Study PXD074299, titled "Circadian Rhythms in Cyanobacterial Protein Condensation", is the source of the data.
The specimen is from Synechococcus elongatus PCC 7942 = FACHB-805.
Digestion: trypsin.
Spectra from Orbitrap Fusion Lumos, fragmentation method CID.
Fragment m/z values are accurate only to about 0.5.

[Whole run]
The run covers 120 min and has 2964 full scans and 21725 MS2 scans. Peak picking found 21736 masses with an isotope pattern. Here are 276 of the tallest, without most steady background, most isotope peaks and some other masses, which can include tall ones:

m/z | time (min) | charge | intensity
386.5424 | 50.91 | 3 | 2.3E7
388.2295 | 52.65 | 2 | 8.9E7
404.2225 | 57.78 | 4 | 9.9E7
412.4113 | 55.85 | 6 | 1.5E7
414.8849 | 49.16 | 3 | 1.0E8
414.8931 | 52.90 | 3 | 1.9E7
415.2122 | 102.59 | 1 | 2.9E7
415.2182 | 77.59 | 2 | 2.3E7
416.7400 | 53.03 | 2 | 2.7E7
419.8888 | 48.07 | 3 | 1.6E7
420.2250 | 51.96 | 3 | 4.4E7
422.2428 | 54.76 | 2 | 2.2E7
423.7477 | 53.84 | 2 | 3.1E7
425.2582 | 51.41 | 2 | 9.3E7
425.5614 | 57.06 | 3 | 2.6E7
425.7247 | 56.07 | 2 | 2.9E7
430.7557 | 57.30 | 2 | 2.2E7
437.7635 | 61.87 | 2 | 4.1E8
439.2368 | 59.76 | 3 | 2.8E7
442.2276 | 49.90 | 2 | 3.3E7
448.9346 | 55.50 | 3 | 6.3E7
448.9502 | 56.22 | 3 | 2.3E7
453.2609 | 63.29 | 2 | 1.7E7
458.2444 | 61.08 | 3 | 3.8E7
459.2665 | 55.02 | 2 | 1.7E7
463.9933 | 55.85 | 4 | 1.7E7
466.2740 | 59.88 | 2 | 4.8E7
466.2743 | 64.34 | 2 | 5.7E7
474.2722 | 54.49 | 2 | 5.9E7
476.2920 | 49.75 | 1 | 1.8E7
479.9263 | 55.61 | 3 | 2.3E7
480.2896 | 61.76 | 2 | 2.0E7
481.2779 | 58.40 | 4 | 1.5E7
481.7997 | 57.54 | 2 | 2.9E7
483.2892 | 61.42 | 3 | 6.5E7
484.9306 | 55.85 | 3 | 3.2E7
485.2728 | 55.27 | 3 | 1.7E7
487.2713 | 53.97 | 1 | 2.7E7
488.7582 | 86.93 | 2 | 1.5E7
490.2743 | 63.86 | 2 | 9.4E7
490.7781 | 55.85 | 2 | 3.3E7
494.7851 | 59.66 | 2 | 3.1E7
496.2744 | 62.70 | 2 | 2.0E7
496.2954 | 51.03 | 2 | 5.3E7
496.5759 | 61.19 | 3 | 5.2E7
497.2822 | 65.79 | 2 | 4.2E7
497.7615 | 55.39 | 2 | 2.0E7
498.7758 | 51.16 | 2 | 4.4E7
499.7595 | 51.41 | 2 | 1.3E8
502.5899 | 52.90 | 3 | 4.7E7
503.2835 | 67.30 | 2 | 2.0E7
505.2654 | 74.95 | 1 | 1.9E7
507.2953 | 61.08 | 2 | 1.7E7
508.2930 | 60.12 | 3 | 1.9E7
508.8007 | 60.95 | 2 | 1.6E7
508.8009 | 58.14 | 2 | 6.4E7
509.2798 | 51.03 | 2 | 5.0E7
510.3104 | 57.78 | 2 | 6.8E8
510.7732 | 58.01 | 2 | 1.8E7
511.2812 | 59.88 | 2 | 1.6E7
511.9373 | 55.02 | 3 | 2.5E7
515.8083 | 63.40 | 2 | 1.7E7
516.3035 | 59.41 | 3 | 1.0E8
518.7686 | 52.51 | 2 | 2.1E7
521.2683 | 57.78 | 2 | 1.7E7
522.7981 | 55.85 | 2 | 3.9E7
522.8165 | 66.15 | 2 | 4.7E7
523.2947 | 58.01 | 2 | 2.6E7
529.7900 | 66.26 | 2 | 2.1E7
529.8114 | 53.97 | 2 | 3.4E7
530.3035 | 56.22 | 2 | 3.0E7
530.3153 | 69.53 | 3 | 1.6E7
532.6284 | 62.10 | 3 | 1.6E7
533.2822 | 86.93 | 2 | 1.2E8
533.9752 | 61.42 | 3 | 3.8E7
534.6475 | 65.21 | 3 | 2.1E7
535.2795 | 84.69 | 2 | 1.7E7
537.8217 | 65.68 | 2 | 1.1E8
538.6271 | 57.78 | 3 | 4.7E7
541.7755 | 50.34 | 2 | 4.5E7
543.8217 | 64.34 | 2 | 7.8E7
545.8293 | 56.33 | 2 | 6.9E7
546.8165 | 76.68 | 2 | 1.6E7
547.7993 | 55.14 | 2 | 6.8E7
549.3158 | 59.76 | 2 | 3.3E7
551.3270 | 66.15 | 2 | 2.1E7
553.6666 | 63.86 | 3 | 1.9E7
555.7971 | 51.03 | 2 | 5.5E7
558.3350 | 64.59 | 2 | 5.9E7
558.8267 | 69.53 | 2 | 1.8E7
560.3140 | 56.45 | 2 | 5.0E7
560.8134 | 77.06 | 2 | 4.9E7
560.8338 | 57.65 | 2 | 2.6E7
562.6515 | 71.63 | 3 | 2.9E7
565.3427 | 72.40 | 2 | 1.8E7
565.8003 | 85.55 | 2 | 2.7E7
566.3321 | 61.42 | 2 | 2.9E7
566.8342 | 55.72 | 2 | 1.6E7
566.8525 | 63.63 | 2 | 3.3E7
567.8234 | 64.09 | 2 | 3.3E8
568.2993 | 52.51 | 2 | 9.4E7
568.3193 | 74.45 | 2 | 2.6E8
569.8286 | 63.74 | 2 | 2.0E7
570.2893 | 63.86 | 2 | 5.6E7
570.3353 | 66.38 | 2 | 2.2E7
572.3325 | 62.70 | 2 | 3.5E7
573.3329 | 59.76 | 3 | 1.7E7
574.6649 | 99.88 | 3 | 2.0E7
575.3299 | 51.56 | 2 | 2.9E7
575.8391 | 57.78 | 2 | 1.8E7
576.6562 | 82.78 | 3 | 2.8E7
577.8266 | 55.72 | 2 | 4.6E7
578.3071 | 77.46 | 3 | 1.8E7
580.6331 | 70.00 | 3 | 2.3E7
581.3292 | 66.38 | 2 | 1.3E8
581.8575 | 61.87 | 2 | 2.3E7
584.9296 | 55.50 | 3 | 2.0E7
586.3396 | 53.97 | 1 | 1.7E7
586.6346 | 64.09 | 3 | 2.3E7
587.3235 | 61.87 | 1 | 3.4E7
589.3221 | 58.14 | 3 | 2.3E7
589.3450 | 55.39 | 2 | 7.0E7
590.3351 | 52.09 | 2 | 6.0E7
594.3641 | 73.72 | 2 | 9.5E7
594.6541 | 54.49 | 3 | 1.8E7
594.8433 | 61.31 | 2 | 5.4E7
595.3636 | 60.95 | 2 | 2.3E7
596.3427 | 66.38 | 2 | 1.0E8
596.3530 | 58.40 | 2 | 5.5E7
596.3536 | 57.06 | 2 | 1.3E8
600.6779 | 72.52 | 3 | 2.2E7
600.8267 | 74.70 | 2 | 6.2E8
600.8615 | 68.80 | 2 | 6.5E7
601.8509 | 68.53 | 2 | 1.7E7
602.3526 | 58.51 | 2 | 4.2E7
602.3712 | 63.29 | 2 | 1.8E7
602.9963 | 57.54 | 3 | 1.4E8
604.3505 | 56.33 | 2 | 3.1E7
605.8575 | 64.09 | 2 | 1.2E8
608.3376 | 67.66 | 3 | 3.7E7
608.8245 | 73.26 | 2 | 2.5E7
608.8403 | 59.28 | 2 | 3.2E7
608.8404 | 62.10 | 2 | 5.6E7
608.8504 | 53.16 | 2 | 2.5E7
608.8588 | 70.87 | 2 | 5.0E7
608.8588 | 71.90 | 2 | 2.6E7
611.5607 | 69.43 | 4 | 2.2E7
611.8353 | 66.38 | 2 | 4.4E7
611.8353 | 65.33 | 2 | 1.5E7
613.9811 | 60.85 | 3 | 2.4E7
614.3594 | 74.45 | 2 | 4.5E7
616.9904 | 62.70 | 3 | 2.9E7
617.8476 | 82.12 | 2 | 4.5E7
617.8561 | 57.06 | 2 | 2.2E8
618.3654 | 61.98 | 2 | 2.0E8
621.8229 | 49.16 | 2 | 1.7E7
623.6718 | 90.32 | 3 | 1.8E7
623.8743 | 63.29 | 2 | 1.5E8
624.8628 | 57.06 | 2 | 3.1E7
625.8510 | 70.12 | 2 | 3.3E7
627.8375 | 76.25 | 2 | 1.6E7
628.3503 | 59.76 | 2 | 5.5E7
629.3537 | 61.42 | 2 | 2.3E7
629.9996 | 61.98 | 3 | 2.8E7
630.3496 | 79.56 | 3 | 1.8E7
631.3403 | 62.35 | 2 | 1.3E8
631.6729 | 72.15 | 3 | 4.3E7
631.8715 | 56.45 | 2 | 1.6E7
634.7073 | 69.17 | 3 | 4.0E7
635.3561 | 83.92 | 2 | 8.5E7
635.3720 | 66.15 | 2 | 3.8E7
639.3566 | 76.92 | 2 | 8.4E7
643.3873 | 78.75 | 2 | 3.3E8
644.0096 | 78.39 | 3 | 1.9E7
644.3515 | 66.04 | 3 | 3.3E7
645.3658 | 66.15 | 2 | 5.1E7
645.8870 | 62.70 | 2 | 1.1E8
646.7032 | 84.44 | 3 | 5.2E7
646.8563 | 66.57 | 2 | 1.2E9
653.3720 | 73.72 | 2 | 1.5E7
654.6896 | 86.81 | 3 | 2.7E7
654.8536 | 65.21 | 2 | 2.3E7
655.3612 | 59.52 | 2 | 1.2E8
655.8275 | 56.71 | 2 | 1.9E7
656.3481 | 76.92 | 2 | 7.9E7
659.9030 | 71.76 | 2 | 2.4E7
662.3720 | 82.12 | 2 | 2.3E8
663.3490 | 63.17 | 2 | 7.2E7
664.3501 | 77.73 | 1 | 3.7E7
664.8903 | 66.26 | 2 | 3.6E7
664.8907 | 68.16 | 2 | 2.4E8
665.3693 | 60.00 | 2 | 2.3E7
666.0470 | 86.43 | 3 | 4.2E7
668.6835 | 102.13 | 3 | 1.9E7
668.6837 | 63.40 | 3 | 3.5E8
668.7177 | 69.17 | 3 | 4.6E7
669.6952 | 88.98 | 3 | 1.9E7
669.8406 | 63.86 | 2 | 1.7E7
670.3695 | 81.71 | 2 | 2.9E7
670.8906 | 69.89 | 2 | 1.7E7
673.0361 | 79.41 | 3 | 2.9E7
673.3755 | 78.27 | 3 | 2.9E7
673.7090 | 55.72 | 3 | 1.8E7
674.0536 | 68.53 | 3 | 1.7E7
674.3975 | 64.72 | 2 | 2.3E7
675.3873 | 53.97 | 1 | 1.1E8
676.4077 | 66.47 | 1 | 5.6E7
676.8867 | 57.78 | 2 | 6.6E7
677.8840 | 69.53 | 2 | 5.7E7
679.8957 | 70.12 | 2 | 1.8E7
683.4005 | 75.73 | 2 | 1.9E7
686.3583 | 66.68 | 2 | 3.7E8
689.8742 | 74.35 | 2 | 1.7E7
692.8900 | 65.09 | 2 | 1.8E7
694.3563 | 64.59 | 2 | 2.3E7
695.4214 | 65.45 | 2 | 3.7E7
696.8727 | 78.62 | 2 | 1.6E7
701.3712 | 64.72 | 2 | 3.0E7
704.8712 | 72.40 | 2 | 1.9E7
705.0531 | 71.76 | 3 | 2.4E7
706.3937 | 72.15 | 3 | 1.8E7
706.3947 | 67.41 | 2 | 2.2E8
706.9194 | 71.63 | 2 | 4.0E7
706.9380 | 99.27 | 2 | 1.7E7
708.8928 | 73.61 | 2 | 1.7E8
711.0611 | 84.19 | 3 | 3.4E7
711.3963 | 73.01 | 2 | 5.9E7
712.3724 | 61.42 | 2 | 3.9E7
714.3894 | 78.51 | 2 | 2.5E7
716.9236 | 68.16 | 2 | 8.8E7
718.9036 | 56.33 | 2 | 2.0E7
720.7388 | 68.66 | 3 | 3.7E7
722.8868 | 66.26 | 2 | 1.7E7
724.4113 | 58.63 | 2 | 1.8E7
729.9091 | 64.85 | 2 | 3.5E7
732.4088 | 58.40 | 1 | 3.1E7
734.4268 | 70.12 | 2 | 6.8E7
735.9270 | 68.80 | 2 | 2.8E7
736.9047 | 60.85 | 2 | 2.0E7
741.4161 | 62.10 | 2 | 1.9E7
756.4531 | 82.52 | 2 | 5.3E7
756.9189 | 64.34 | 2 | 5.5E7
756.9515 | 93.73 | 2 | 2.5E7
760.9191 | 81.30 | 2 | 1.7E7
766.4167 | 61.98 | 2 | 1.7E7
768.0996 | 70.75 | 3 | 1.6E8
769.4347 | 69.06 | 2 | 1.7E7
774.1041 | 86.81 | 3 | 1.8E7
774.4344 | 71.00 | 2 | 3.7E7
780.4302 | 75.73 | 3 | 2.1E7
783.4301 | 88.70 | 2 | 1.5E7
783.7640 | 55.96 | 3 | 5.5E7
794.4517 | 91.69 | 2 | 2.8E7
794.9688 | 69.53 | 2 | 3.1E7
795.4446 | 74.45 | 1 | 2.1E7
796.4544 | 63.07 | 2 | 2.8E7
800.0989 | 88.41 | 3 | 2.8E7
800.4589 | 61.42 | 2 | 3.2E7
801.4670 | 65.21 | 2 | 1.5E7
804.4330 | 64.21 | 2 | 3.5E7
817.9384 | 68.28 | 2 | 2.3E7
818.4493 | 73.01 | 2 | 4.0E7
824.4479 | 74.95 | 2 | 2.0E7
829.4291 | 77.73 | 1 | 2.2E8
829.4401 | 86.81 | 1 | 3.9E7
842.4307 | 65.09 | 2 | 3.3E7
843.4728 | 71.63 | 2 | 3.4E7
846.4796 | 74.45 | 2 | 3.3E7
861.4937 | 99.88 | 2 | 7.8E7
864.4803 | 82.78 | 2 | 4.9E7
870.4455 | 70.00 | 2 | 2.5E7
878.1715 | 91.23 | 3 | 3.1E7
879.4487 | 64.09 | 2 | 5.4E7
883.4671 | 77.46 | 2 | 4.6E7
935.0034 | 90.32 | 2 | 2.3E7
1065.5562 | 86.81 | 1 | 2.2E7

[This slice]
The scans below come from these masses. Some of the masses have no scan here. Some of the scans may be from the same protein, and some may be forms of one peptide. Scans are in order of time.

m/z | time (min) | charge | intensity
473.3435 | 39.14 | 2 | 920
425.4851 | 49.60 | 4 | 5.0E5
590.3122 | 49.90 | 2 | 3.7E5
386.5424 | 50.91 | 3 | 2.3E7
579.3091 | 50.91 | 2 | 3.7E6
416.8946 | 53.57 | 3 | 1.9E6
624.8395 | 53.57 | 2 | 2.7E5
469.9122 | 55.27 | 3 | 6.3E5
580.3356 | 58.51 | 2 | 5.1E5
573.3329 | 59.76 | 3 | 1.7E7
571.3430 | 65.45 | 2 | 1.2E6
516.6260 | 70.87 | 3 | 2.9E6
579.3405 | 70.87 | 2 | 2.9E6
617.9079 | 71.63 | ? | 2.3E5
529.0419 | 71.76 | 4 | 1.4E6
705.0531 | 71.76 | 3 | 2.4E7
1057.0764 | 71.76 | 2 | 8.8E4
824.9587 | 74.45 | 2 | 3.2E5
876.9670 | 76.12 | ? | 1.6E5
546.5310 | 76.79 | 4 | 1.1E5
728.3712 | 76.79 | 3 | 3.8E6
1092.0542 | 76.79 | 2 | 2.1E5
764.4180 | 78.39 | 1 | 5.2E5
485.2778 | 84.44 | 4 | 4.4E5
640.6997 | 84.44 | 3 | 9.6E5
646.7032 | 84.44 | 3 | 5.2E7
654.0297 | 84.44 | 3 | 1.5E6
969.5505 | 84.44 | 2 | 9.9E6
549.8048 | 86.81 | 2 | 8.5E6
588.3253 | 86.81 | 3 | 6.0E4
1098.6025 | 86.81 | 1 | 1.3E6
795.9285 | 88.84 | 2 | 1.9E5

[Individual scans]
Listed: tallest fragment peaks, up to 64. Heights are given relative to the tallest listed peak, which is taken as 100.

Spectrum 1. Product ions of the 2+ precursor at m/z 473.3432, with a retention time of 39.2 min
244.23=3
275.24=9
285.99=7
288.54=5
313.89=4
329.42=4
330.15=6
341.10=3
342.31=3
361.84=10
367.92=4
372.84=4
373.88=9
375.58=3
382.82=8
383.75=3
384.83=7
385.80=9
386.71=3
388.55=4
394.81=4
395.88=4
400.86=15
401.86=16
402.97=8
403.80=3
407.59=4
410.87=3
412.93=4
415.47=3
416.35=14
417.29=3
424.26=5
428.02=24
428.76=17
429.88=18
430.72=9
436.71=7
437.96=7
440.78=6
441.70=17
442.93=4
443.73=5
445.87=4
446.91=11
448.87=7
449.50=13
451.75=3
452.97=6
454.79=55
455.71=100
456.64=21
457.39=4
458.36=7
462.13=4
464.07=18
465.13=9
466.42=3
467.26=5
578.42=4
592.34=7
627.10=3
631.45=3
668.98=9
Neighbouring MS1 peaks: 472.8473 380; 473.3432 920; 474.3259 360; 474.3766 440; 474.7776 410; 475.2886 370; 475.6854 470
Peaks accounted for: none
Proposed peptides: no confident match

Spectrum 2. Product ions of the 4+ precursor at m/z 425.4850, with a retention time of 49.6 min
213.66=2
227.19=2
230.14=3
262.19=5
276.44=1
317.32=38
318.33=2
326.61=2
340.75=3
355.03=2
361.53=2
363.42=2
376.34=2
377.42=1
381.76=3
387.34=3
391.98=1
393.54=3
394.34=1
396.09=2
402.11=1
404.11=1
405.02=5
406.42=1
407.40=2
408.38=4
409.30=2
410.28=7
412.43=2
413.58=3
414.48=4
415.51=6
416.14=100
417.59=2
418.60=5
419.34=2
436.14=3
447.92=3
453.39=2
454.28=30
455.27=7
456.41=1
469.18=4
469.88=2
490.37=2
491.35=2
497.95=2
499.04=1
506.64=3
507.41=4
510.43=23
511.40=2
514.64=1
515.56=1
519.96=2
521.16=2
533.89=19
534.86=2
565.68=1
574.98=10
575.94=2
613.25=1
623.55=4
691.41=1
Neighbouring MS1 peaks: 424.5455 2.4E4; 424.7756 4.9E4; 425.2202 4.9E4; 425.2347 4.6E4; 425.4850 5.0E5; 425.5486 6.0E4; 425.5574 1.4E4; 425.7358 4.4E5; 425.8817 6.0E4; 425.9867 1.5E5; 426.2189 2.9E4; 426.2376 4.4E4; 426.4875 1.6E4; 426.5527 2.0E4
Peaks accounted for: 416.14 [y9^3], 317.32 [b1 or y3^2], 454.28 [b2], 510.43 [y7^2], 533.89 [b8^2], 574.98 [y8^2], 455.27 [b2 iso1], 623.55 [y9^2], 469.18 [b7^2]
Proposed peptides:
1. (tmt)-SHPEGAEETRK(tmt) (confidence 0.99)
Protein: 3-oxoacyl-(Acyl-carrier protein) reductase (dhg2, Q8KPV3)

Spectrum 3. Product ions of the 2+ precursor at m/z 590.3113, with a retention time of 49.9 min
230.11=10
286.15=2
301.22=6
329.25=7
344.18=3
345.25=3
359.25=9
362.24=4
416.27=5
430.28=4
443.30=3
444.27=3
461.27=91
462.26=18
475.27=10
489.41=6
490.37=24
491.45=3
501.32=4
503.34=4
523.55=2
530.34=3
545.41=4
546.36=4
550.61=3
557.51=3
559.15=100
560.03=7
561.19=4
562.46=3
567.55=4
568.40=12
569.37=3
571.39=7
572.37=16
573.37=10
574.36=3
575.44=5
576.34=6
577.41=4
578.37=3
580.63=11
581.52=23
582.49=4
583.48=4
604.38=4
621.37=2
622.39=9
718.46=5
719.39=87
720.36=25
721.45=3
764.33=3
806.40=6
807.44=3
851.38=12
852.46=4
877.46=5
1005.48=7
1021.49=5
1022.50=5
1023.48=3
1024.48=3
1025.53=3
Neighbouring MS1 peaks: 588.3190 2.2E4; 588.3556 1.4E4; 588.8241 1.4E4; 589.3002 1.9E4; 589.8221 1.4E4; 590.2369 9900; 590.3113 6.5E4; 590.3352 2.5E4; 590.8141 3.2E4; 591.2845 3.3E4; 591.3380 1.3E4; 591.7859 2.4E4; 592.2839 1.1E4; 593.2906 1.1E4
Peaks accounted for: 461.27 [y4], 719.39 [b5], 720.36 [b5 iso1], 581.52 [precursor-H2O^2], 462.26 [y4 iso1], 851.38 [y8], 475.27 [a3], 329.25 [b1], 1005.48 [b8], 301.22 [a1], 806.40 [b6], 877.46 [b7], 416.27 [b2], 852.46 [y8 iso1], 503.34 [b3], 604.38 [b4], 444.27 [y4-NH3], 443.30 [y4-H2O], 807.44 [b6 iso1], 764.33 [y7], 286.15 [y2-NH3]
Proposed peptides:
1. (tmt)-VSSTN(deam)SAQR (confidence 0.99)
Protein: Prepilin-type N-terminal cleavage/methylation domain-containing protein (SEA0045, Q8GIS7)

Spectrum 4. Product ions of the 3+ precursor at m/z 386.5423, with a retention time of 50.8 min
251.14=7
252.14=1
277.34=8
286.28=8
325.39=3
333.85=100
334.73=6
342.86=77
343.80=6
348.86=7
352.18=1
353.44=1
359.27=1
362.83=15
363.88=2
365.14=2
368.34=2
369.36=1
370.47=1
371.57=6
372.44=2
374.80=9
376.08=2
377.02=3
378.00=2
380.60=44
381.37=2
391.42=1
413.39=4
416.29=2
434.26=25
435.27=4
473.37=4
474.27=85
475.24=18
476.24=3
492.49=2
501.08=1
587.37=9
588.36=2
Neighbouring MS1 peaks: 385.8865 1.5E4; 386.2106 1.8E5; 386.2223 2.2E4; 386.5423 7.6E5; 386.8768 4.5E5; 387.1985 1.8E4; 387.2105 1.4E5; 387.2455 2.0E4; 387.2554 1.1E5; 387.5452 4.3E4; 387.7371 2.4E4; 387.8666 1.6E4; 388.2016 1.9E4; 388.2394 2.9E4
Peaks accounted for: 333.85 [y6-H2O^2], 474.27 [b2], 342.86 [y6^2], 380.60 [precursor-H2O^3], 434.26 [y4], 475.24 [b2 iso1], 362.83 [b4^2], 587.37 [b3], 286.28 [y5^2], 435.27 [y4 iso1], 413.39 [b5^2], 588.36 [b3 iso1]
Proposed peptides:
1. (tmt)-EDLHTASR (confidence 0.99)
Protein: Dihydroorotase, multifunctional complex type (Synpcc7942_0488, Q31QZ9)

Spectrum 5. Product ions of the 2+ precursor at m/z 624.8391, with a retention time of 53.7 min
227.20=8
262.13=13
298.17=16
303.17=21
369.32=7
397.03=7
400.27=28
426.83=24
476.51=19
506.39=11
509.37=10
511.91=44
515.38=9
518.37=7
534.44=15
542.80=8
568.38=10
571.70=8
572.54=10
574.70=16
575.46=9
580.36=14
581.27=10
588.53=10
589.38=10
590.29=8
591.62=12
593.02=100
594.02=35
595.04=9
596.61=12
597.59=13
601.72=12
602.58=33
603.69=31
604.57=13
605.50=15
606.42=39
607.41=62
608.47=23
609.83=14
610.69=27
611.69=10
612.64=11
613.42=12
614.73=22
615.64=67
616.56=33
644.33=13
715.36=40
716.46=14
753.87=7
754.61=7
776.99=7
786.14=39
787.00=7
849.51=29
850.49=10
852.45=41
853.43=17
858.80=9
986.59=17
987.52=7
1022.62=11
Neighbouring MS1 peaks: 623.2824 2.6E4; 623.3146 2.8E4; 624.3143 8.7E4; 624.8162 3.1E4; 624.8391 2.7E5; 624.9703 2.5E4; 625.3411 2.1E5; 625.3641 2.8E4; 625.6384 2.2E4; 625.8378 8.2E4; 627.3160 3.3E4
Peaks accounted for: 615.64 [precursor-H2O^2], 511.91 [y9^2], 852.45 [y7], 715.36 [y6], 849.51 [b8], 400.27 [y3], 426.83 [y7^2], 476.51 [y8^2], 853.43 [y7 iso1], 298.17 [b3], 534.44 [b5], 605.50 [b6], 644.33 [y5], 506.39 [a5], 1022.62 [y9], 568.38 [y10^2], 850.49 [b8 iso1], 515.38 [y4], 227.20 [b2], 369.32 [a4]
Proposed peptides:
1. LIAVHAEDQPR (confidence 0.99)
Protein: Dihydroorotase, multifunctional complex type (Synpcc7942_0488, Q31QZ9)

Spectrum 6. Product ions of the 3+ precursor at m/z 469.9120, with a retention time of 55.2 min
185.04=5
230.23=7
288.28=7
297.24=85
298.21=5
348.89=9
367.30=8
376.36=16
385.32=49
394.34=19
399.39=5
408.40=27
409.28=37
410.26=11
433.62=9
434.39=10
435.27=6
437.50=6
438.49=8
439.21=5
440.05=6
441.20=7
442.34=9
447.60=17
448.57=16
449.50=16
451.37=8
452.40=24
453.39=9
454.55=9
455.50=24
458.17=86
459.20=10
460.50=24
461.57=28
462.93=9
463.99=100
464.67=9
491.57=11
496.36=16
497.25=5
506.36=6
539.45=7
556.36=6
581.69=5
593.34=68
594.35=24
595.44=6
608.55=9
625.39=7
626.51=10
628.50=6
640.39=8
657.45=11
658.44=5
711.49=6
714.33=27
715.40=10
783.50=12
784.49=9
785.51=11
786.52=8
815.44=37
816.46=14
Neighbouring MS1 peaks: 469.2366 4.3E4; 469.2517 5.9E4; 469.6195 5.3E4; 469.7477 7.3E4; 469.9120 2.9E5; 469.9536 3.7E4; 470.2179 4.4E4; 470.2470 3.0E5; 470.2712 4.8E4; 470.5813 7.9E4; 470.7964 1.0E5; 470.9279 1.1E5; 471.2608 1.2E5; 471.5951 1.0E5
Peaks accounted for: 463.99 [precursor-H2O^3], 297.24 [y5^2], 593.34 [y5], 815.44 [b5], 409.28 [y3], 714.33 [b4], 408.40 [b5^2], 594.35 [y5 iso1], 496.36 [y4], 376.36 [y7^2], 816.46 [b5 iso1], 410.26 [y3 iso1], 657.45 [b3], 715.40 [b4 iso1], 608.55 [b9-H2O^2], 288.28 [y5-H2O^2], 556.36 [b2], 497.25 [y4 iso1], 399.39 [b5-H2O^2], 658.44 [b3 iso1]
Proposed peptides:
1. (tmt)-YYTGTPSPHR (confidence 0.99)
Protein: Isocitrate dehydrogenase [NADP] (Synpcc7942_1719, Q31MH0)

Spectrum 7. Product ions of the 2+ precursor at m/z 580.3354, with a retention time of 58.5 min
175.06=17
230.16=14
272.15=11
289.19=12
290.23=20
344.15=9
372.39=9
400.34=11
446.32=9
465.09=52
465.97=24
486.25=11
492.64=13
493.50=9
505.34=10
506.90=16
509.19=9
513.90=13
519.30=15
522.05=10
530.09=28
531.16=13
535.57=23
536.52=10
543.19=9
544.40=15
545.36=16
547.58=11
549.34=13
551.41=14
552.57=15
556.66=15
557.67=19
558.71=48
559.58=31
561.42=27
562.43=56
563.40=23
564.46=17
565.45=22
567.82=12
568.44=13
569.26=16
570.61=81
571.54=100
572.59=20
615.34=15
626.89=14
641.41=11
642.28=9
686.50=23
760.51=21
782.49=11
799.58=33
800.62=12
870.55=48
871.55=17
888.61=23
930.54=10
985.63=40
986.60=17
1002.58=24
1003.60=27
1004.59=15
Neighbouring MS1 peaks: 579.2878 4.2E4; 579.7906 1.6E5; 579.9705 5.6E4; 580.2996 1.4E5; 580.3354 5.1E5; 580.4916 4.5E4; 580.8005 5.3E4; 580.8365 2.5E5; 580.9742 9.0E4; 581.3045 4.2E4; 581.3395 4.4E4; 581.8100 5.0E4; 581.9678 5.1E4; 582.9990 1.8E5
Peaks accounted for: 571.54 [precursor-H2O^2], 870.55 [b7], 985.63 [b8], 799.58 [b6], 686.50 [b5], 760.51 [y7], 290.23 [y2], 871.55 [b7 iso1], 986.60 [b8 iso1], 175.06 [y1], 545.36 [y5], 800.62 [b6 iso1], 400.34 [b2], 782.49 [b6-NH3], 372.39 [a2]
Proposed peptides:
1. (tmt)-GISQAIAN(deam)R (confidence 0.95)
Protein: Isocitrate dehydrogenase [NADP] (Synpcc7942_1719, Q31MH0)

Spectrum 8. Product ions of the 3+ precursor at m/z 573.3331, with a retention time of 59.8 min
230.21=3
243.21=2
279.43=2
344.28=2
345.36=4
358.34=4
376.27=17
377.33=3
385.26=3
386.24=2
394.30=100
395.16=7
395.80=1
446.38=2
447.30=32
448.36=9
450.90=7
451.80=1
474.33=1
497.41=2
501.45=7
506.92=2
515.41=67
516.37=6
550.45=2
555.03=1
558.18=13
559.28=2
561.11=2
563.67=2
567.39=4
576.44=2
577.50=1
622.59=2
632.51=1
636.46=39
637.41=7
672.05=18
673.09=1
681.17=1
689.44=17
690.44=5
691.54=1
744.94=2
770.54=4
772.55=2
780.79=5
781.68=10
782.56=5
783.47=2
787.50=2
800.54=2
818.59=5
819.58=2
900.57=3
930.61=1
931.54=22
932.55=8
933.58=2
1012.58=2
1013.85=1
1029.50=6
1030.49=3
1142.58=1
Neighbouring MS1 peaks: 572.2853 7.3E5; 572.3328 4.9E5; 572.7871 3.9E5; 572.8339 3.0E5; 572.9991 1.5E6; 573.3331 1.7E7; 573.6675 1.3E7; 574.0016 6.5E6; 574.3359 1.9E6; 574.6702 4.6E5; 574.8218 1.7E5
Peaks accounted for: 394.30 [b5^2], 515.41 [b7^2], 636.46 [b9^2], 447.30 [y2], 931.54 [y6], 672.05 [b10^2], 376.27 [y1], 689.44 [y4], 448.36 [y2 iso1], 932.55 [y6 iso1], 450.90 [b6^2], 1029.50 [b7], 690.44 [y4 iso1], 818.59 [y5], 345.36 [y4^2], 1030.49 [b7 iso1], 385.26 [b5-H2O^2], 377.33 [y1 iso1], 900.57 [b6], 787.50 [b5], 819.58 [y5 iso1], 1142.58 [b8]
Proposed peptides:
1. (tmt)-RQASDIEIEAK(tmt) (confidence 0.99)
Protein: ATP-dependent Clp protease proteolytic subunit 3 (clpP3, Q9L4P3)

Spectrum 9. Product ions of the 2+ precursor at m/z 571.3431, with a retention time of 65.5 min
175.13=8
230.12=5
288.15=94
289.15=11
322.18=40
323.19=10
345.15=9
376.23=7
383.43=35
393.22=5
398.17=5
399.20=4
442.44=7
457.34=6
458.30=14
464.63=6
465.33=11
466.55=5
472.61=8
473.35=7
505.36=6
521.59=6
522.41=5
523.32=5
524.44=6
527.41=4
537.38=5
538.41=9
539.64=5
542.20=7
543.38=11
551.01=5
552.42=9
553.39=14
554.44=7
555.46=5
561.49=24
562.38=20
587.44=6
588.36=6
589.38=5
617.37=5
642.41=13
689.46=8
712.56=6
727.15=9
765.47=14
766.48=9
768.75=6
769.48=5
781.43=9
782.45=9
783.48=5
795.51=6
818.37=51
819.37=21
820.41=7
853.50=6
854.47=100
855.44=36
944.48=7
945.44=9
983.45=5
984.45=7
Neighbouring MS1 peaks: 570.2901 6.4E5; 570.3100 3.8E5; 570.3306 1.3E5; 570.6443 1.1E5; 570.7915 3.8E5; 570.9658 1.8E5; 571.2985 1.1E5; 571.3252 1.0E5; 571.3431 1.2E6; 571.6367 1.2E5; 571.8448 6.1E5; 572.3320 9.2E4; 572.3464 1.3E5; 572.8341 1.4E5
Peaks accounted for: 854.47 [b6], 288.15 [y2], 855.44 [b6 iso1], 383.43 [y7-H2O^2], 765.47 [y7-H2O], 458.30 [b2], 553.39 [b3-H2O], 642.41 [b4], 543.38 [a3], 175.13 [y1], 554.44 [b3-H2O iso1]
Proposed peptides:
1. (tmt)-EVIAPDLR (confidence 0.60)
Protein: Diadenylate cyclase (dacA, Q31RM4), if the peptide is right

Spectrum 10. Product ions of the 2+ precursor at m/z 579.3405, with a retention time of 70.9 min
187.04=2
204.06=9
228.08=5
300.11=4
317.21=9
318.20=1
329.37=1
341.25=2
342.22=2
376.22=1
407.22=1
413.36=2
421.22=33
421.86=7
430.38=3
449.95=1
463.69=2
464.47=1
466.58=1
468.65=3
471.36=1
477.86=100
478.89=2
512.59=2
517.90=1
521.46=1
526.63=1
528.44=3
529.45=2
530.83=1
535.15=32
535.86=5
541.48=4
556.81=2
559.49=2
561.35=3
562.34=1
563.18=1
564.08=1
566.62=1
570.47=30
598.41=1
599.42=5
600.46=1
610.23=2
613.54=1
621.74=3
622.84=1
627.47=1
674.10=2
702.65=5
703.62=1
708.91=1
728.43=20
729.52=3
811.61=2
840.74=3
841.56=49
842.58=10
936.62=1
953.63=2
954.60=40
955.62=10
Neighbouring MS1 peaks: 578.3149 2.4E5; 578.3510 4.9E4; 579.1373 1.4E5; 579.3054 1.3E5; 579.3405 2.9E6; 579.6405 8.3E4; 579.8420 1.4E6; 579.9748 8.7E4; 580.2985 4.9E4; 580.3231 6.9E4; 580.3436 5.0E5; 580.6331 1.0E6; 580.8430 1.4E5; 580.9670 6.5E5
Peaks accounted for: 841.56 [b6], 954.60 [b7], 570.47 [precursor-H2O^2], 728.43 [b5], 955.62 [b7 iso1], 842.58 [b6 iso1], 204.06 [y2], 317.21 [y3], 599.42 [b4], 300.11 [y3-NH3], 528.44 [b3], 729.52 [b5 iso1], 430.38 [y4], 811.61 [y8-H2O], 413.36 [y4-NH3], 187.04 [y2-NH3], 529.45 [b3 iso1], 600.46 [b4 iso1]
Proposed peptides:
1. (tmt)-VQAAEIINA (confidence 0.99)
Protein: Allophycocyanin, beta subunit (apcF, O50209)

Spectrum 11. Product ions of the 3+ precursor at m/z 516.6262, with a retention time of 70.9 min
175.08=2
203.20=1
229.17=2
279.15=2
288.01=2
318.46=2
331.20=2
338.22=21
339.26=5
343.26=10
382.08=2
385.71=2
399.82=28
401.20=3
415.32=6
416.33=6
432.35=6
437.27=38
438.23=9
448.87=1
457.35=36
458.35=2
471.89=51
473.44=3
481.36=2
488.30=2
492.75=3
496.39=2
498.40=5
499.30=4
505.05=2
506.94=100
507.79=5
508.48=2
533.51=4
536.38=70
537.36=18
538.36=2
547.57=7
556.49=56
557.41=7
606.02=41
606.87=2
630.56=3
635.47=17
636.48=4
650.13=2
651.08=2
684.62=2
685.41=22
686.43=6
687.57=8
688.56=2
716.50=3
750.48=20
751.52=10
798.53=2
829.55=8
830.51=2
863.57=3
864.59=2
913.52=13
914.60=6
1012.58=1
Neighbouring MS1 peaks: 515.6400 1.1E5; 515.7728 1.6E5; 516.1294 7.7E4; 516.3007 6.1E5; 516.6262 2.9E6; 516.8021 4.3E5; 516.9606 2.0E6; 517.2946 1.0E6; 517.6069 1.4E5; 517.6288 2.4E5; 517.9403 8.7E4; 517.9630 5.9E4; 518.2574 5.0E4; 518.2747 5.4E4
Peaks accounted for: 506.94 [b7^2], 536.38 [y4], 556.49 [b8^2], 606.02 [b9^2], 437.27 [y3], 457.35 [b6^2], 399.82 [b5^2], 685.41 [b4], 338.22 [y2], 750.48 [y6], 537.36 [y4 iso1], 635.47 [y5], 913.52 [b6], 343.26 [b4^2], 751.52 [y6 iso1], 438.23 [y3 iso1], 687.57 [b10^2], 432.35 [y7^2], 686.43 [b4 iso1], 914.60 [b6 iso1], 636.48 [y5 iso1], 863.57 [y7], 496.39 [y8^2], 331.20 [b1], 175.08 [y1], 318.46 [y5^2], 798.53 [b5], 864.59 [y7 iso1], 1012.58 [b7]
Proposed peptides:
1. (tmt)-TPEQLDVVVYR (confidence 0.99)
Protein: Isocitrate dehydrogenase [NADP] (Synpcc7942_1719, Q31MH0)

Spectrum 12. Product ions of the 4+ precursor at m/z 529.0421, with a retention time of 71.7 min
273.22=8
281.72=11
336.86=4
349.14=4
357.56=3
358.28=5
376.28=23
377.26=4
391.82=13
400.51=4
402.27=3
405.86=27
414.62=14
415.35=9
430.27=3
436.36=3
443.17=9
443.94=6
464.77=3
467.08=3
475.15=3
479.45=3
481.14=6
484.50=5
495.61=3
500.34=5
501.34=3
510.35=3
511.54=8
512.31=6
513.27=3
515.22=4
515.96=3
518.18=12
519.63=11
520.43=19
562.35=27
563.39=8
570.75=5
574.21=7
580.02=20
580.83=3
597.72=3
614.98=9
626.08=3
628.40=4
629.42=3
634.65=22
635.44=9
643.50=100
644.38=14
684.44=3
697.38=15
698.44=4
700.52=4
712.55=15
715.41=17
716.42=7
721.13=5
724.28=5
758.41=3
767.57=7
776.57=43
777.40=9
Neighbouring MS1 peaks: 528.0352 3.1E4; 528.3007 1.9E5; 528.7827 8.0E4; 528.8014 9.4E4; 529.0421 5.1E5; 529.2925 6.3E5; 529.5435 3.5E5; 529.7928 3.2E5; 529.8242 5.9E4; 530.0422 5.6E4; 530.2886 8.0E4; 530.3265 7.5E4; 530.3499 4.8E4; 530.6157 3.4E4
Peaks accounted for: 643.50 [y10^2], 776.57 [b14^2], 562.35 [y2], 376.28 [y1], 520.43 [b9-H2O^2], 715.41 [b5], 712.55 [b13^2], 697.38 [b5-H2O], 281.72 [y2^2], 614.98 [y9^2], 563.39 [y2 iso1], 273.22 [a1], 716.42 [b5 iso1], 698.44 [b5-H2O iso1], 628.40 [b4], 377.26 [y1 iso1]
Proposed peptides:
1. (tmt)-AVLDSIGATHGN(deam)GQWK(tmt) (confidence 0.90)
Protein: Isocitrate dehydrogenase [NADP] (Synpcc7942_1719, Q31MH0)

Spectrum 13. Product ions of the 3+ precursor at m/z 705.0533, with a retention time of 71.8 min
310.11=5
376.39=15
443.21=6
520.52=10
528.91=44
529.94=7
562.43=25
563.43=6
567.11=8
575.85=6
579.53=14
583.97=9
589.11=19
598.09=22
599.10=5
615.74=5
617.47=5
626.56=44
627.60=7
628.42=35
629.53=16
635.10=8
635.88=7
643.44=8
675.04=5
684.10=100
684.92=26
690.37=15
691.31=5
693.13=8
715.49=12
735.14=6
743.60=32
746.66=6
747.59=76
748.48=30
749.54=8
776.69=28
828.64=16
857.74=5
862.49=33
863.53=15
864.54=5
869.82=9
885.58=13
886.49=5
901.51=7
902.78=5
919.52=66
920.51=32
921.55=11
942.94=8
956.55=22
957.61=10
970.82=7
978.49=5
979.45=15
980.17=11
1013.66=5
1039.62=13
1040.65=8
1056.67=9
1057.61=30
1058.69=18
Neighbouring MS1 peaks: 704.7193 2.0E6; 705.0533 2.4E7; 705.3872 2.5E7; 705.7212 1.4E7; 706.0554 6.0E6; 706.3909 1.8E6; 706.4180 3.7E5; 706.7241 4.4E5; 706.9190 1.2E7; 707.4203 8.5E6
The same neutral mass as scan 12, at another charge and at about the same time. Shared peaks include scan 12's b4, b5, b14^2, y1, y2 and y10^2.
Peaks accounted for: 684.10 [b12^2], 747.59 [y4], 919.52 [y6], 626.56 [b11^2], 628.42 [b4], 862.49 [y5], 920.51 [y6 iso1], 743.60 [y12^2], 1057.61 [b9], 748.48 [y4 iso1], 776.69 [b14^2], 562.43 [y2], 598.09 [b10^2], 956.55 [b8], 589.11 [b10-H2O^2], 1058.69 [b9 iso1], 828.64 [b6], 629.53 [b4 iso1], 376.39 [y1], 863.53 [y5 iso1], 690.37 [y3], 579.53 [y8^2], 885.58 [b7], 1039.62 [b9-H2O or y7-NH3], 715.49 [b5], 520.52 [b9-H2O^2], 957.61 [b8 iso1], 1056.67 [y7], 869.82 [b15^2], 643.44 [y10^2], 901.51 [y6-H2O], 563.43 [y2 iso1], 617.47 [b11-H2O^2], 675.04 [b12-H2O^2], 886.49 [b7 iso1], 691.31 [y3 iso1]
Proposed peptides:
1. (tmt)-AVLDSIGATHGN(deam)GQWK(tmt) (confidence 0.98)
Protein: Isocitrate dehydrogenase [NADP] (Synpcc7942_1719, Q31MH0)

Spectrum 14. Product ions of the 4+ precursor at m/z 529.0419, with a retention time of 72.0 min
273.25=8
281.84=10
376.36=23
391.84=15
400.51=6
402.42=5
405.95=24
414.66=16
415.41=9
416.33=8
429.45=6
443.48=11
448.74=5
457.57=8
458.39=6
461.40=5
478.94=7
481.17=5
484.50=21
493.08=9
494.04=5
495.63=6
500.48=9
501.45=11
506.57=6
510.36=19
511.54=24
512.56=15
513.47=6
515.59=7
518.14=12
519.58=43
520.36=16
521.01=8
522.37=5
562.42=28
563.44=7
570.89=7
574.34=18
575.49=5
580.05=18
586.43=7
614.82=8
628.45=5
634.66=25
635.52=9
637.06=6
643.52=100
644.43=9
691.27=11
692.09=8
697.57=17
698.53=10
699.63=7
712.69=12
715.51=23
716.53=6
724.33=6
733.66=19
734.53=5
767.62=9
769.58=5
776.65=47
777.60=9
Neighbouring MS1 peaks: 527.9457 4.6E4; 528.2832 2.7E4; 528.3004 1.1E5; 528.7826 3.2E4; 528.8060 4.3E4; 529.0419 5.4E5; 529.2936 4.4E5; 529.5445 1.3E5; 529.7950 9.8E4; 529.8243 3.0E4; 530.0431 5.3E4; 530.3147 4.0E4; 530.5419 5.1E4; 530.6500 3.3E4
Same neutral mass as scan 13, in a different charge state and at about the same time. The peaks in common include scan 13's b4, b5, b14^2, y1, y2 and y10^2.
Peaks accounted for: 643.52 [y10^2], 776.65 [b14^2], 562.42 [y2], 376.36 [y1], 715.51 [b5], 697.57 [b5-H2O], 712.69 [b13^2], 698.53 [b5-H2O iso1], 767.62 [b14-H2O^2], 614.82 [y9^2], 273.25 [a1], 563.44 [y2 iso1], 716.53 [b5 iso1], 628.45 [b4]
Proposed peptides:
1. (tmt)-AVLDSIGATHGN(deam)GQWK(tmt) (confidence 0.85)
2. (tmt)-AVLDSIGATHGNGQ(deam)WK(tmt) (confidence 0.05)
The fragments leave the site open.
Protein: Isocitrate dehydrogenase [NADP] (Synpcc7942_1719, Q31MH0)

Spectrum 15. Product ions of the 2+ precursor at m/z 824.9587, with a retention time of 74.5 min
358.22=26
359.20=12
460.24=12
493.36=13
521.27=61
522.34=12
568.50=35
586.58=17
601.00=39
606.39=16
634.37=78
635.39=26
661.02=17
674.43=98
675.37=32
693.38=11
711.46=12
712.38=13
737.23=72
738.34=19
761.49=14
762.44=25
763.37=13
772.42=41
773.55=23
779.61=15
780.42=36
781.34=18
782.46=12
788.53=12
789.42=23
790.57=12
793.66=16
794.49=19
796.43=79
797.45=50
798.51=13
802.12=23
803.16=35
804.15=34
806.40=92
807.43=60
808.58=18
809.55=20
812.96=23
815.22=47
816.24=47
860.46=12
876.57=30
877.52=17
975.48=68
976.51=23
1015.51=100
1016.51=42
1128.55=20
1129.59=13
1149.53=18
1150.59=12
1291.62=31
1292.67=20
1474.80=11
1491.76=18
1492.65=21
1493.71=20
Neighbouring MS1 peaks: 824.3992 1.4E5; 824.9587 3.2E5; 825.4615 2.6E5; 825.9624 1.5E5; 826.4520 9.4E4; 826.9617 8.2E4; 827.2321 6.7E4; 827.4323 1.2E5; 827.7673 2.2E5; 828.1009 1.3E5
Peaks accounted for: 1015.51 [y9], 674.43 [y6], 634.37 [b3], 975.48 [b6], 521.27 [b2], 816.24 [precursor-H2O^2], 1016.51 [y9 iso1], 675.37 [y6 iso1], 1291.62 [y11], 635.39 [b3 iso1], 358.22 [b1], 976.51 [b6 iso1], 789.42 [y7], 1128.55 [y10], 1292.67 [y11 iso1], 606.39 [a3], 493.36 [a2], 1129.59 [y10 iso1], 522.34 [b2 iso1], 460.24 [y4], 790.57 [y7 iso1], 359.20 [y3], 860.46 [b5], 1474.80 [b11]
Proposed peptides:
1. (tmt)-QYLPEDTLTAIR (confidence 0.99)
Protein: Isocitrate dehydrogenase [NADP] (Synpcc7942_1719, Q31MH0)

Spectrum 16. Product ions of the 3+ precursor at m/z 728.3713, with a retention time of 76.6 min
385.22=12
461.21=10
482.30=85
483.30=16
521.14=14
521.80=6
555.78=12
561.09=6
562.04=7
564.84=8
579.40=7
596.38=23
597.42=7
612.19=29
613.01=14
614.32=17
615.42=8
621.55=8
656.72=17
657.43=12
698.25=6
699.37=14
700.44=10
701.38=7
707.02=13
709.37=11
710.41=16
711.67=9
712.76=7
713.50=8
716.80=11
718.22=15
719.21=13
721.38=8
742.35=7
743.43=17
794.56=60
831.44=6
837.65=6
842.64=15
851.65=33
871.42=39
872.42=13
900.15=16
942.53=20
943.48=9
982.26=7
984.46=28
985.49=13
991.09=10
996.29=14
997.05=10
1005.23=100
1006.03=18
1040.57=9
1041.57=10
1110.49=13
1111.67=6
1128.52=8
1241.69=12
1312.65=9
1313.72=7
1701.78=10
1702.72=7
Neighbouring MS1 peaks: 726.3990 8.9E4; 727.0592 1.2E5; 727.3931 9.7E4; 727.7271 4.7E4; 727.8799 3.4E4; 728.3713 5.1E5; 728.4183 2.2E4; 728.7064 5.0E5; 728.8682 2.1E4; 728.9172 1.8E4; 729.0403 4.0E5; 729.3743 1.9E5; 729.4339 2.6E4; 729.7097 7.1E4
Peaks accounted for: 1005.23 [b16^2], 482.30 [y4], 794.56 [b12^2], 871.42 [y7 or b5], 851.65 [b13^2], 984.46 [b6], 596.38 [y5], 942.53 [y8], 656.72 [y12^2 or b10^2], 743.43 [y6], 900.15 [b14^2], 483.30 [y4 iso1], 842.64 [b13-H2O^2], 996.29 [b16-H2O^2], 985.49 [b6 iso1], 555.78 [b8-H2O^2], 385.22 [y3], 1241.69 [b9], 1041.57 [b7], 1701.78 [b13], 943.48 [y8 iso1], 1312.65 [b10 or y12], 564.84 [b8^2], 1128.52 [b8], 621.55 [b9^2], 597.42 [y5 iso1], 1702.72 [b13 iso1], 742.35 [b4]
Proposed peptides:
1. (tmt)-DAYYEIGSLAQM(ox)NPPLR (confidence 0.99)
Protein: Dihydroorotase, multifunctional complex type (Synpcc7942_0488, Q31QZ9)

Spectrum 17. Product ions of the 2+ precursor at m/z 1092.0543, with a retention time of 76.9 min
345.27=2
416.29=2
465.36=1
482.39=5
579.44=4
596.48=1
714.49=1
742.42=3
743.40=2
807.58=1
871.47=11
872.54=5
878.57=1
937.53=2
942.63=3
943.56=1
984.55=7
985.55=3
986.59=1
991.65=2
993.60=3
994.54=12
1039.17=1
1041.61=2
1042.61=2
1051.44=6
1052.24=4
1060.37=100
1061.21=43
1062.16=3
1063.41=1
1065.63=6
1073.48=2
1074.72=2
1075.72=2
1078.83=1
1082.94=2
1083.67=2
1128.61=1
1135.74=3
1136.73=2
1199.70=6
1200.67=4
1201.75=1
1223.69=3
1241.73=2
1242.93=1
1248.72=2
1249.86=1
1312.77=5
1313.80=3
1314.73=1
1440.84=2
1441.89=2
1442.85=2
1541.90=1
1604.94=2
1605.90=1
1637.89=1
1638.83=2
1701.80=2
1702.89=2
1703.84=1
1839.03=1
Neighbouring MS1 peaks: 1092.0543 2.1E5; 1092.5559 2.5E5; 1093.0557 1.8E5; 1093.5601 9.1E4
Same neutral mass as scan 16, at another charge and at about the same time. Shared peaks include that scan's b4, b6, b7, b8, b9, y4 and y8.
Peaks accounted for: 871.47 [y7 or b5], 984.55 [b6], 1199.70 [y11], 482.39 [y4], 1200.67 [y11 iso1], 942.63 [y8], 985.55 [b6 iso1], 742.42 [b4], 1223.69 [b9-H2O], 1041.61 [b7], 1241.73 [b9], 943.56 [y8 iso1], 1128.61 [b8], 1242.93 [b9 iso1]
Proposed peptides:
1. (tmt)-DAYYEIGSLAQM(ox)NPPLR (confidence 0.99)
Protein: Dihydroorotase, multifunctional complex type (Synpcc7942_0488, Q31QZ9)

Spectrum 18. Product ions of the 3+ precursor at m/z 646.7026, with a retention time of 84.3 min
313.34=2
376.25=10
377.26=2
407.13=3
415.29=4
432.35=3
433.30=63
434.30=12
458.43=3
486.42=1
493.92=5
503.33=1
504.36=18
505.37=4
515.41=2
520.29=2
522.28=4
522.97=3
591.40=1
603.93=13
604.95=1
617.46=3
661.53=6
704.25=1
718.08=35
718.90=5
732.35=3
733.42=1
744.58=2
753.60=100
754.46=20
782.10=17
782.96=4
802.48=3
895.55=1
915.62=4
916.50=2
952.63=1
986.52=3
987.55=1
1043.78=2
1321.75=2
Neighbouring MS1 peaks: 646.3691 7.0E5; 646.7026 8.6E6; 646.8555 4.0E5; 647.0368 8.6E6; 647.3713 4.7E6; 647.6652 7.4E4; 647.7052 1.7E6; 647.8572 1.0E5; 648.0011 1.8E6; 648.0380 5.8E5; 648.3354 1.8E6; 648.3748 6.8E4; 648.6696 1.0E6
Peaks accounted for: 753.60 [b13^2], 433.30 [y2], 718.08 [b12^2], 504.36 [y3], 782.10 [b14^2], 603.93 [b10^2], 434.30 [y2 iso1], 376.25 [y1], 493.92 [b8^2], 522.28 [b9^2], 915.62 [b7], 415.29 [y2-H2O], 505.37 [y3 iso1], 458.43 [b7^2], 802.48 [b6], 986.52 [b8], 732.35 [y5], 617.46 [y4], 515.41 [b3], 377.26 [y1 iso1], 1321.75 [b11], 916.50 [b7 iso1], 987.55 [b8 iso1], 952.63 [y7], 733.42 [y5 iso1], 895.55 [y6]
Proposed peptides:
1. (tmt)-DAVSSLIAGYDLAGK(tmt) (confidence 0.99)
Protein: Allophycocyanin, beta subunit (apcF, O50209)

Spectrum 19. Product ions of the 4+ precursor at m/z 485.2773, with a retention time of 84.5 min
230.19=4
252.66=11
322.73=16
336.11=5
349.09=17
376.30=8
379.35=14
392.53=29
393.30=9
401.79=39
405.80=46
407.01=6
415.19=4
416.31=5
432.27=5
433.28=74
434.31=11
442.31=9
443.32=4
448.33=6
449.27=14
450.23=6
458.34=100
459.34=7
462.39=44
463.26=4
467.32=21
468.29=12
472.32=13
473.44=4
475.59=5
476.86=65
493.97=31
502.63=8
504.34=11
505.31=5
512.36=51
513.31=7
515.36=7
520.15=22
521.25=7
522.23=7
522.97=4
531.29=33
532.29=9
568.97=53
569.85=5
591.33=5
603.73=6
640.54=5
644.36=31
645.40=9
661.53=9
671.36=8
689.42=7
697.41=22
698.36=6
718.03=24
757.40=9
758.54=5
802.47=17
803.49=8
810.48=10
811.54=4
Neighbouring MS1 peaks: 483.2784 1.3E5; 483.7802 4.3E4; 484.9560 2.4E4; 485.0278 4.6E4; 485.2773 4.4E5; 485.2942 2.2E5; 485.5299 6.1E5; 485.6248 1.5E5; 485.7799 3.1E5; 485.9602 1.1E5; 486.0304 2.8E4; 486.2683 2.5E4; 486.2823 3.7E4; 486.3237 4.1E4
The same neutral mass as scan 18, at another charge and at about the same time. Recurring here: scan 18's b3, b6, b7^2, b8^2, b12^2, y1, y2 and y3.
Peaks accounted for: 458.34 [b7^2], 433.28 [y2], 476.86 [y7^2], 568.97 [y9^2], 512.36 [y8^2], 493.97 [b8^2], 718.03 [b12^2], 802.47 [b6], 449.27 [b7-H2O^2], 434.31 [y2 iso1], 504.34 [y3], 252.66 [y3^2], 661.53 [b11^2], 671.36 [b5-H2O], 803.49 [b6 iso1], 376.30 [y1], 689.42 [b5], 515.36 [b3], 505.31 [y3 iso1]
Proposed peptides:
1. (tmt)-DAVSSLIAGYDLAGK(tmt) (confidence 0.99)
Protein: Allophycocyanin, beta subunit (apcF, O50209)

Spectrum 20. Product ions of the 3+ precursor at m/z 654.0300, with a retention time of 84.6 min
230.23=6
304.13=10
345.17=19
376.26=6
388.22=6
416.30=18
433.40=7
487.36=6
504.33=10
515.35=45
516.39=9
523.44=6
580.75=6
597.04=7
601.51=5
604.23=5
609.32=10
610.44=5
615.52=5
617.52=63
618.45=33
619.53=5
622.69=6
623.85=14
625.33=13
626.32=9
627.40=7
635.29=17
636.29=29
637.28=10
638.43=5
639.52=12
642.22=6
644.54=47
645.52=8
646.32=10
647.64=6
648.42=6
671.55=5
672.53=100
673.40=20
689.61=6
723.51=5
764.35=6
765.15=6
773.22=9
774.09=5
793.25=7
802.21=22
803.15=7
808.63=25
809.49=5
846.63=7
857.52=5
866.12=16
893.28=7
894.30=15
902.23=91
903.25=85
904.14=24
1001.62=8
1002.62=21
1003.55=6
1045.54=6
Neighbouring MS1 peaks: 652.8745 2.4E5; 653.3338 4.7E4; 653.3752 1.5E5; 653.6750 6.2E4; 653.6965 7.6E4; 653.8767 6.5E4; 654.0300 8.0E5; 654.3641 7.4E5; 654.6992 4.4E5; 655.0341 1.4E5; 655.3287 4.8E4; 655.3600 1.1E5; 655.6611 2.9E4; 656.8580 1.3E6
Relative to scan 18, the neutral mass is about 21.98 Da heavier. The peaks in common include that scan's b3, y1, y2, y3 and y4.
Peaks accounted for: 672.53 [b11^2], 617.52 [y4], 515.35 [b3], 618.45 [y4 iso1], 636.29 [y10^2], 808.63 [y14^2], 345.17 [b1], 416.30 [b2], 504.33 [y3], 773.22 [y13^2], 516.39 [b3 iso1], 433.40 [y2], 1045.54 [y8], 523.44 [y8^2], 376.26 [y1], 388.22 [a2], 723.51 [y12^2]
Proposed peptides:
1. (tmt)-DAVSSLIAGYDLAGK(tmt) + a sodium ion in place of a proton (+21.982 Da) (site open) (confidence 0.90)
Protein: Allophycocyanin, beta subunit (apcF, O50209)

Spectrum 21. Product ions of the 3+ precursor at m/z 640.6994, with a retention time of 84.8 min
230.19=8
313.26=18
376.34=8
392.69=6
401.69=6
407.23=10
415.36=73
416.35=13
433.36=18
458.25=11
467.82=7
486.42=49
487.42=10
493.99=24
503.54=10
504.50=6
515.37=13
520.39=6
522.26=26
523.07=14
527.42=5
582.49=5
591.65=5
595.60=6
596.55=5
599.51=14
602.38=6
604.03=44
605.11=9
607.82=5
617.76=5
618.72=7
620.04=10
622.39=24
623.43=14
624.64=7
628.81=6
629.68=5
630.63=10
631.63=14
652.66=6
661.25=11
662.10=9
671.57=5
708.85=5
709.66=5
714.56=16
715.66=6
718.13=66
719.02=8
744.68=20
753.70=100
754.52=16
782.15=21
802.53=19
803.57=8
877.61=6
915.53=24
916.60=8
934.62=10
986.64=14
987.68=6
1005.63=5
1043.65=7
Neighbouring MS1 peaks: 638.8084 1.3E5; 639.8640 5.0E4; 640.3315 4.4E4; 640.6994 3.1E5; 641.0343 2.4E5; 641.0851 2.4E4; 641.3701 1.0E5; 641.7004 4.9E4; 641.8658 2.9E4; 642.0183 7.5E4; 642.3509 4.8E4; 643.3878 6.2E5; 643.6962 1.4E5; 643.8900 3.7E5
Peaks accounted for: 415.36 [y2-H2O], 486.42 [y3-H2O], 604.03 [b10^2], 522.26 [b9^2], 493.99 [b8^2], 915.53 [b7], 744.68 [b13^2 or y13-NH3^2], 802.53 [b6], 433.36 [y2], 714.56 [y5], 599.51 [y4-H2O], 986.64 [b8], 515.37 [b3], 458.25 [b7^2], 503.54 [y8^2], 934.62 [y7], 487.42 [y3-H2O iso1], 916.60 [b7 iso1], 803.57 [b6 iso1], 376.34 [y1], 1043.65 [b9], 467.82 [y7^2], 987.68 [b8 iso1], 877.61 [y6], 602.38 [b4], 715.66 [y5 iso1], 1005.63 [y8], 708.85 [b12^2]
Proposed peptides:
1. (tmt)-DAVSSLIAGYD(-h2o)LAGK(tmt) (confidence 0.35)
Protein: Allophycocyanin, beta subunit (apcF, O50209), if the peptide is right

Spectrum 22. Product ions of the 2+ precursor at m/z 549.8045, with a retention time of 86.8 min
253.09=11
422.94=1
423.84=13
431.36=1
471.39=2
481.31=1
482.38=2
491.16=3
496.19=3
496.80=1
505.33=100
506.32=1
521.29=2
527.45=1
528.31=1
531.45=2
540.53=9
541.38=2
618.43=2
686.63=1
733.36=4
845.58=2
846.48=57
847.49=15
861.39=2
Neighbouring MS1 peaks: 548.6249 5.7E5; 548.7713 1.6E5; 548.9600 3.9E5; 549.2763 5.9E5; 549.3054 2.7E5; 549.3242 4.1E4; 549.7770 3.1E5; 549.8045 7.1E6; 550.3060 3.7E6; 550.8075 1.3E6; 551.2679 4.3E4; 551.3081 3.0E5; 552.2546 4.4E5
Peaks accounted for: 846.48 [b5], 847.49 [b5 iso1], 253.09 [y2], 540.53 [precursor-H2O^2], 733.36 [b4]
Proposed peptides:
1. (tmt)-QIFDLYA (confidence 0.98)
Protein: Isocitrate dehydrogenase [NADP] (Synpcc7942_1719, Q31MH0)

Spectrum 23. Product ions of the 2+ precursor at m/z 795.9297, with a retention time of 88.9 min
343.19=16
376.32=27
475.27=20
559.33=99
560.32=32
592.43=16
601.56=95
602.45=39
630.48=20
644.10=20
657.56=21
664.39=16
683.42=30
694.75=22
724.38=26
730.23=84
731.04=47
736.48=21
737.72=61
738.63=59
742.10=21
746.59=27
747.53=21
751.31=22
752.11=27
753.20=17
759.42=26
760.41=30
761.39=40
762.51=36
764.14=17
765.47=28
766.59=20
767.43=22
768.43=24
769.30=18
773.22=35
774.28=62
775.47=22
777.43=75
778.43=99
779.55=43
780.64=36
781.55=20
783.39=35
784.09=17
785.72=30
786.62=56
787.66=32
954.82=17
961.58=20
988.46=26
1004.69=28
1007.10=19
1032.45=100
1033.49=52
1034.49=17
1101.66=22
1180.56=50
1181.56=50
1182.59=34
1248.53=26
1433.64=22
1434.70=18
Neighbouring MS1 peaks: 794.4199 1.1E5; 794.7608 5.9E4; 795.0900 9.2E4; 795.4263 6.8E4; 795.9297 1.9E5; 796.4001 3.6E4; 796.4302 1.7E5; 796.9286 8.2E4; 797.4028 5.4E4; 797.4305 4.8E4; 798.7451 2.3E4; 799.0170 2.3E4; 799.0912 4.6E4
Peaks accounted for: 1032.45 [y8], 559.33 [b3], 786.62 [precursor-H2O^2], 1033.49 [y8 iso1], 761.39 [b5], 560.32 [b3 iso1], 1248.53 [y10], 988.46 [b7], 1101.66 [b8], 961.58 [y7], 630.48 [b4], 343.19 [b1]
Proposed peptides:
1. (tmt)-LTDAMVQLWER (confidence 0.99)
Protein: Uncharacterized protein (Synpcc7942_2465, Q31KC4)

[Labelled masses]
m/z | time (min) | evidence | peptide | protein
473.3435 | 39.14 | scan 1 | unassigned | -
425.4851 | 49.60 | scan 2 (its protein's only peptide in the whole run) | (tmt)-SHPEGAEETRK(tmt) | dhg2 (rests on one peptide)
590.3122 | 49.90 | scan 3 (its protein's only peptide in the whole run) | (tmt)-VSSTN(deam)SAQR | Prepilin-type N-terminal cleavage/methylation domain-containing protein (Q8GIS7) (rests on one peptide)
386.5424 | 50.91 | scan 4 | (tmt)-EDLHTASR | Dihydroorotase, multifunctional complex type (Q31QZ9)
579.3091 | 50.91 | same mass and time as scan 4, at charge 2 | (tmt)-EDLHTASR | Dihydroorotase, multifunctional complex type (Q31QZ9)
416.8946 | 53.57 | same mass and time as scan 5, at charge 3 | LIAVHAEDQPR | Dihydroorotase, multifunctional complex type (Q31QZ9)
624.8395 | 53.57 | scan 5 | LIAVHAEDQPR | Dihydroorotase, multifunctional complex type (Q31QZ9)
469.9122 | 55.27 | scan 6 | (tmt)-YYTGTPSPHR | Isocitrate dehydrogenase [NADP] (Q31MH0)
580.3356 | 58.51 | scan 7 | (tmt)-GISQAIAN(deam)R | Isocitrate dehydrogenase [NADP] (Q31MH0)
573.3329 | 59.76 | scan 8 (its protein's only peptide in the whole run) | (tmt)-RQASDIEIEAK(tmt) | clpP3 (rests on one peptide)
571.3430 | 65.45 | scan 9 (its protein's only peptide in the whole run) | (tmt)-EVIAPDLR (uncertain) | dacA, if the peptide is right (rests on one peptide)
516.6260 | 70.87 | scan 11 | (tmt)-TPEQLDVVVYR | Isocitrate dehydrogenase [NADP] (Q31MH0)
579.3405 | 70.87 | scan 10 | (tmt)-VQAAEIINA | apcF
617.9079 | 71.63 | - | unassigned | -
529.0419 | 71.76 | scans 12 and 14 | (tmt)-AVLDSIGATHGN(deam)GQWK(tmt) | Isocitrate dehydrogenase [NADP] (Q31MH0)
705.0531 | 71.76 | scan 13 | (tmt)-AVLDSIGATHGN(deam)GQWK(tmt) | Isocitrate dehydrogenase [NADP] (Q31MH0)
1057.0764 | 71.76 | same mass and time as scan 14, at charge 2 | (tmt)-AVLDSIGATHGN(deam)GQWK(tmt) (site uncertain) | Isocitrate dehydrogenase [NADP] (Q31MH0)
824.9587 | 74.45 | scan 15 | (tmt)-QYLPEDTLTAIR | Isocitrate dehydrogenase [NADP] (Q31MH0)
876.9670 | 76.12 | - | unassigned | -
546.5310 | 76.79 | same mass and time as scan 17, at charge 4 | (tmt)-DAYYEIGSLAQM(ox)NPPLR | Dihydroorotase, multifunctional complex type (Q31QZ9)
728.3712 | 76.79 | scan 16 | (tmt)-DAYYEIGSLAQM(ox)NPPLR | Dihydroorotase, multifunctional complex type (Q31QZ9)
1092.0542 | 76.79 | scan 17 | (tmt)-DAYYEIGSLAQM(ox)NPPLR | Dihydroorotase, multifunctional complex type (Q31QZ9)
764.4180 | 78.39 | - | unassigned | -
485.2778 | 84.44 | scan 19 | (tmt)-DAVSSLIAGYDLAGK(tmt) | apcF
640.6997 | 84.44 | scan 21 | (tmt)-DAVSSLIAGYD(-h2o)LAGK(tmt) (only a guess) | apcF, if the peptide is right
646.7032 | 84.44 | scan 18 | (tmt)-DAVSSLIAGYDLAGK(tmt) | apcF
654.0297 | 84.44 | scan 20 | (tmt)-DAVSSLIAGYDLAGK(tmt) with a sodium ion in place of a proton (+21.982 Da); the site is not settled | apcF
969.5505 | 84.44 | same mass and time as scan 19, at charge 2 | (tmt)-DAVSSLIAGYDLAGK(tmt) | apcF
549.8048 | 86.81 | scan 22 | (tmt)-QIFDLYA | Isocitrate dehydrogenase [NADP] (Q31MH0)
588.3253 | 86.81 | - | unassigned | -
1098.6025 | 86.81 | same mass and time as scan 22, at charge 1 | (tmt)-QIFDLYA | Isocitrate dehydrogenase [NADP] (Q31MH0)
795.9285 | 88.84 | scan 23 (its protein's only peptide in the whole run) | (tmt)-LTDAMVQLWER | Uncharacterized protein (Q31KC4) (rests on one peptide)

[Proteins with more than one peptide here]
- Scans 4, 5, 16 and 17: 3 peptides of Dihydroorotase, multifunctional complex type (Synpcc7942_0488, Q31QZ9). These scans cover residues 74-81, 174-184 and 265-281 of its 442 residues.
- Scans 6, 7, 11, 12, 13, 14, 15 and 22: 6 peptides of Isocitrate dehydrogenase [NADP] (Synpcc7942_1719, Q31MH0). These scans cover residues 82-93, 120-126, 133-153, 312-327 and 434-442 of its 475 residues.
- Scans 10, 18, 19 and 20: 2 peptides of Allophycocyanin, beta subunit (apcF, O50209). These scans cover residues 3-17 and 38-46 of its 169 residues. Scan 21 may belong here too.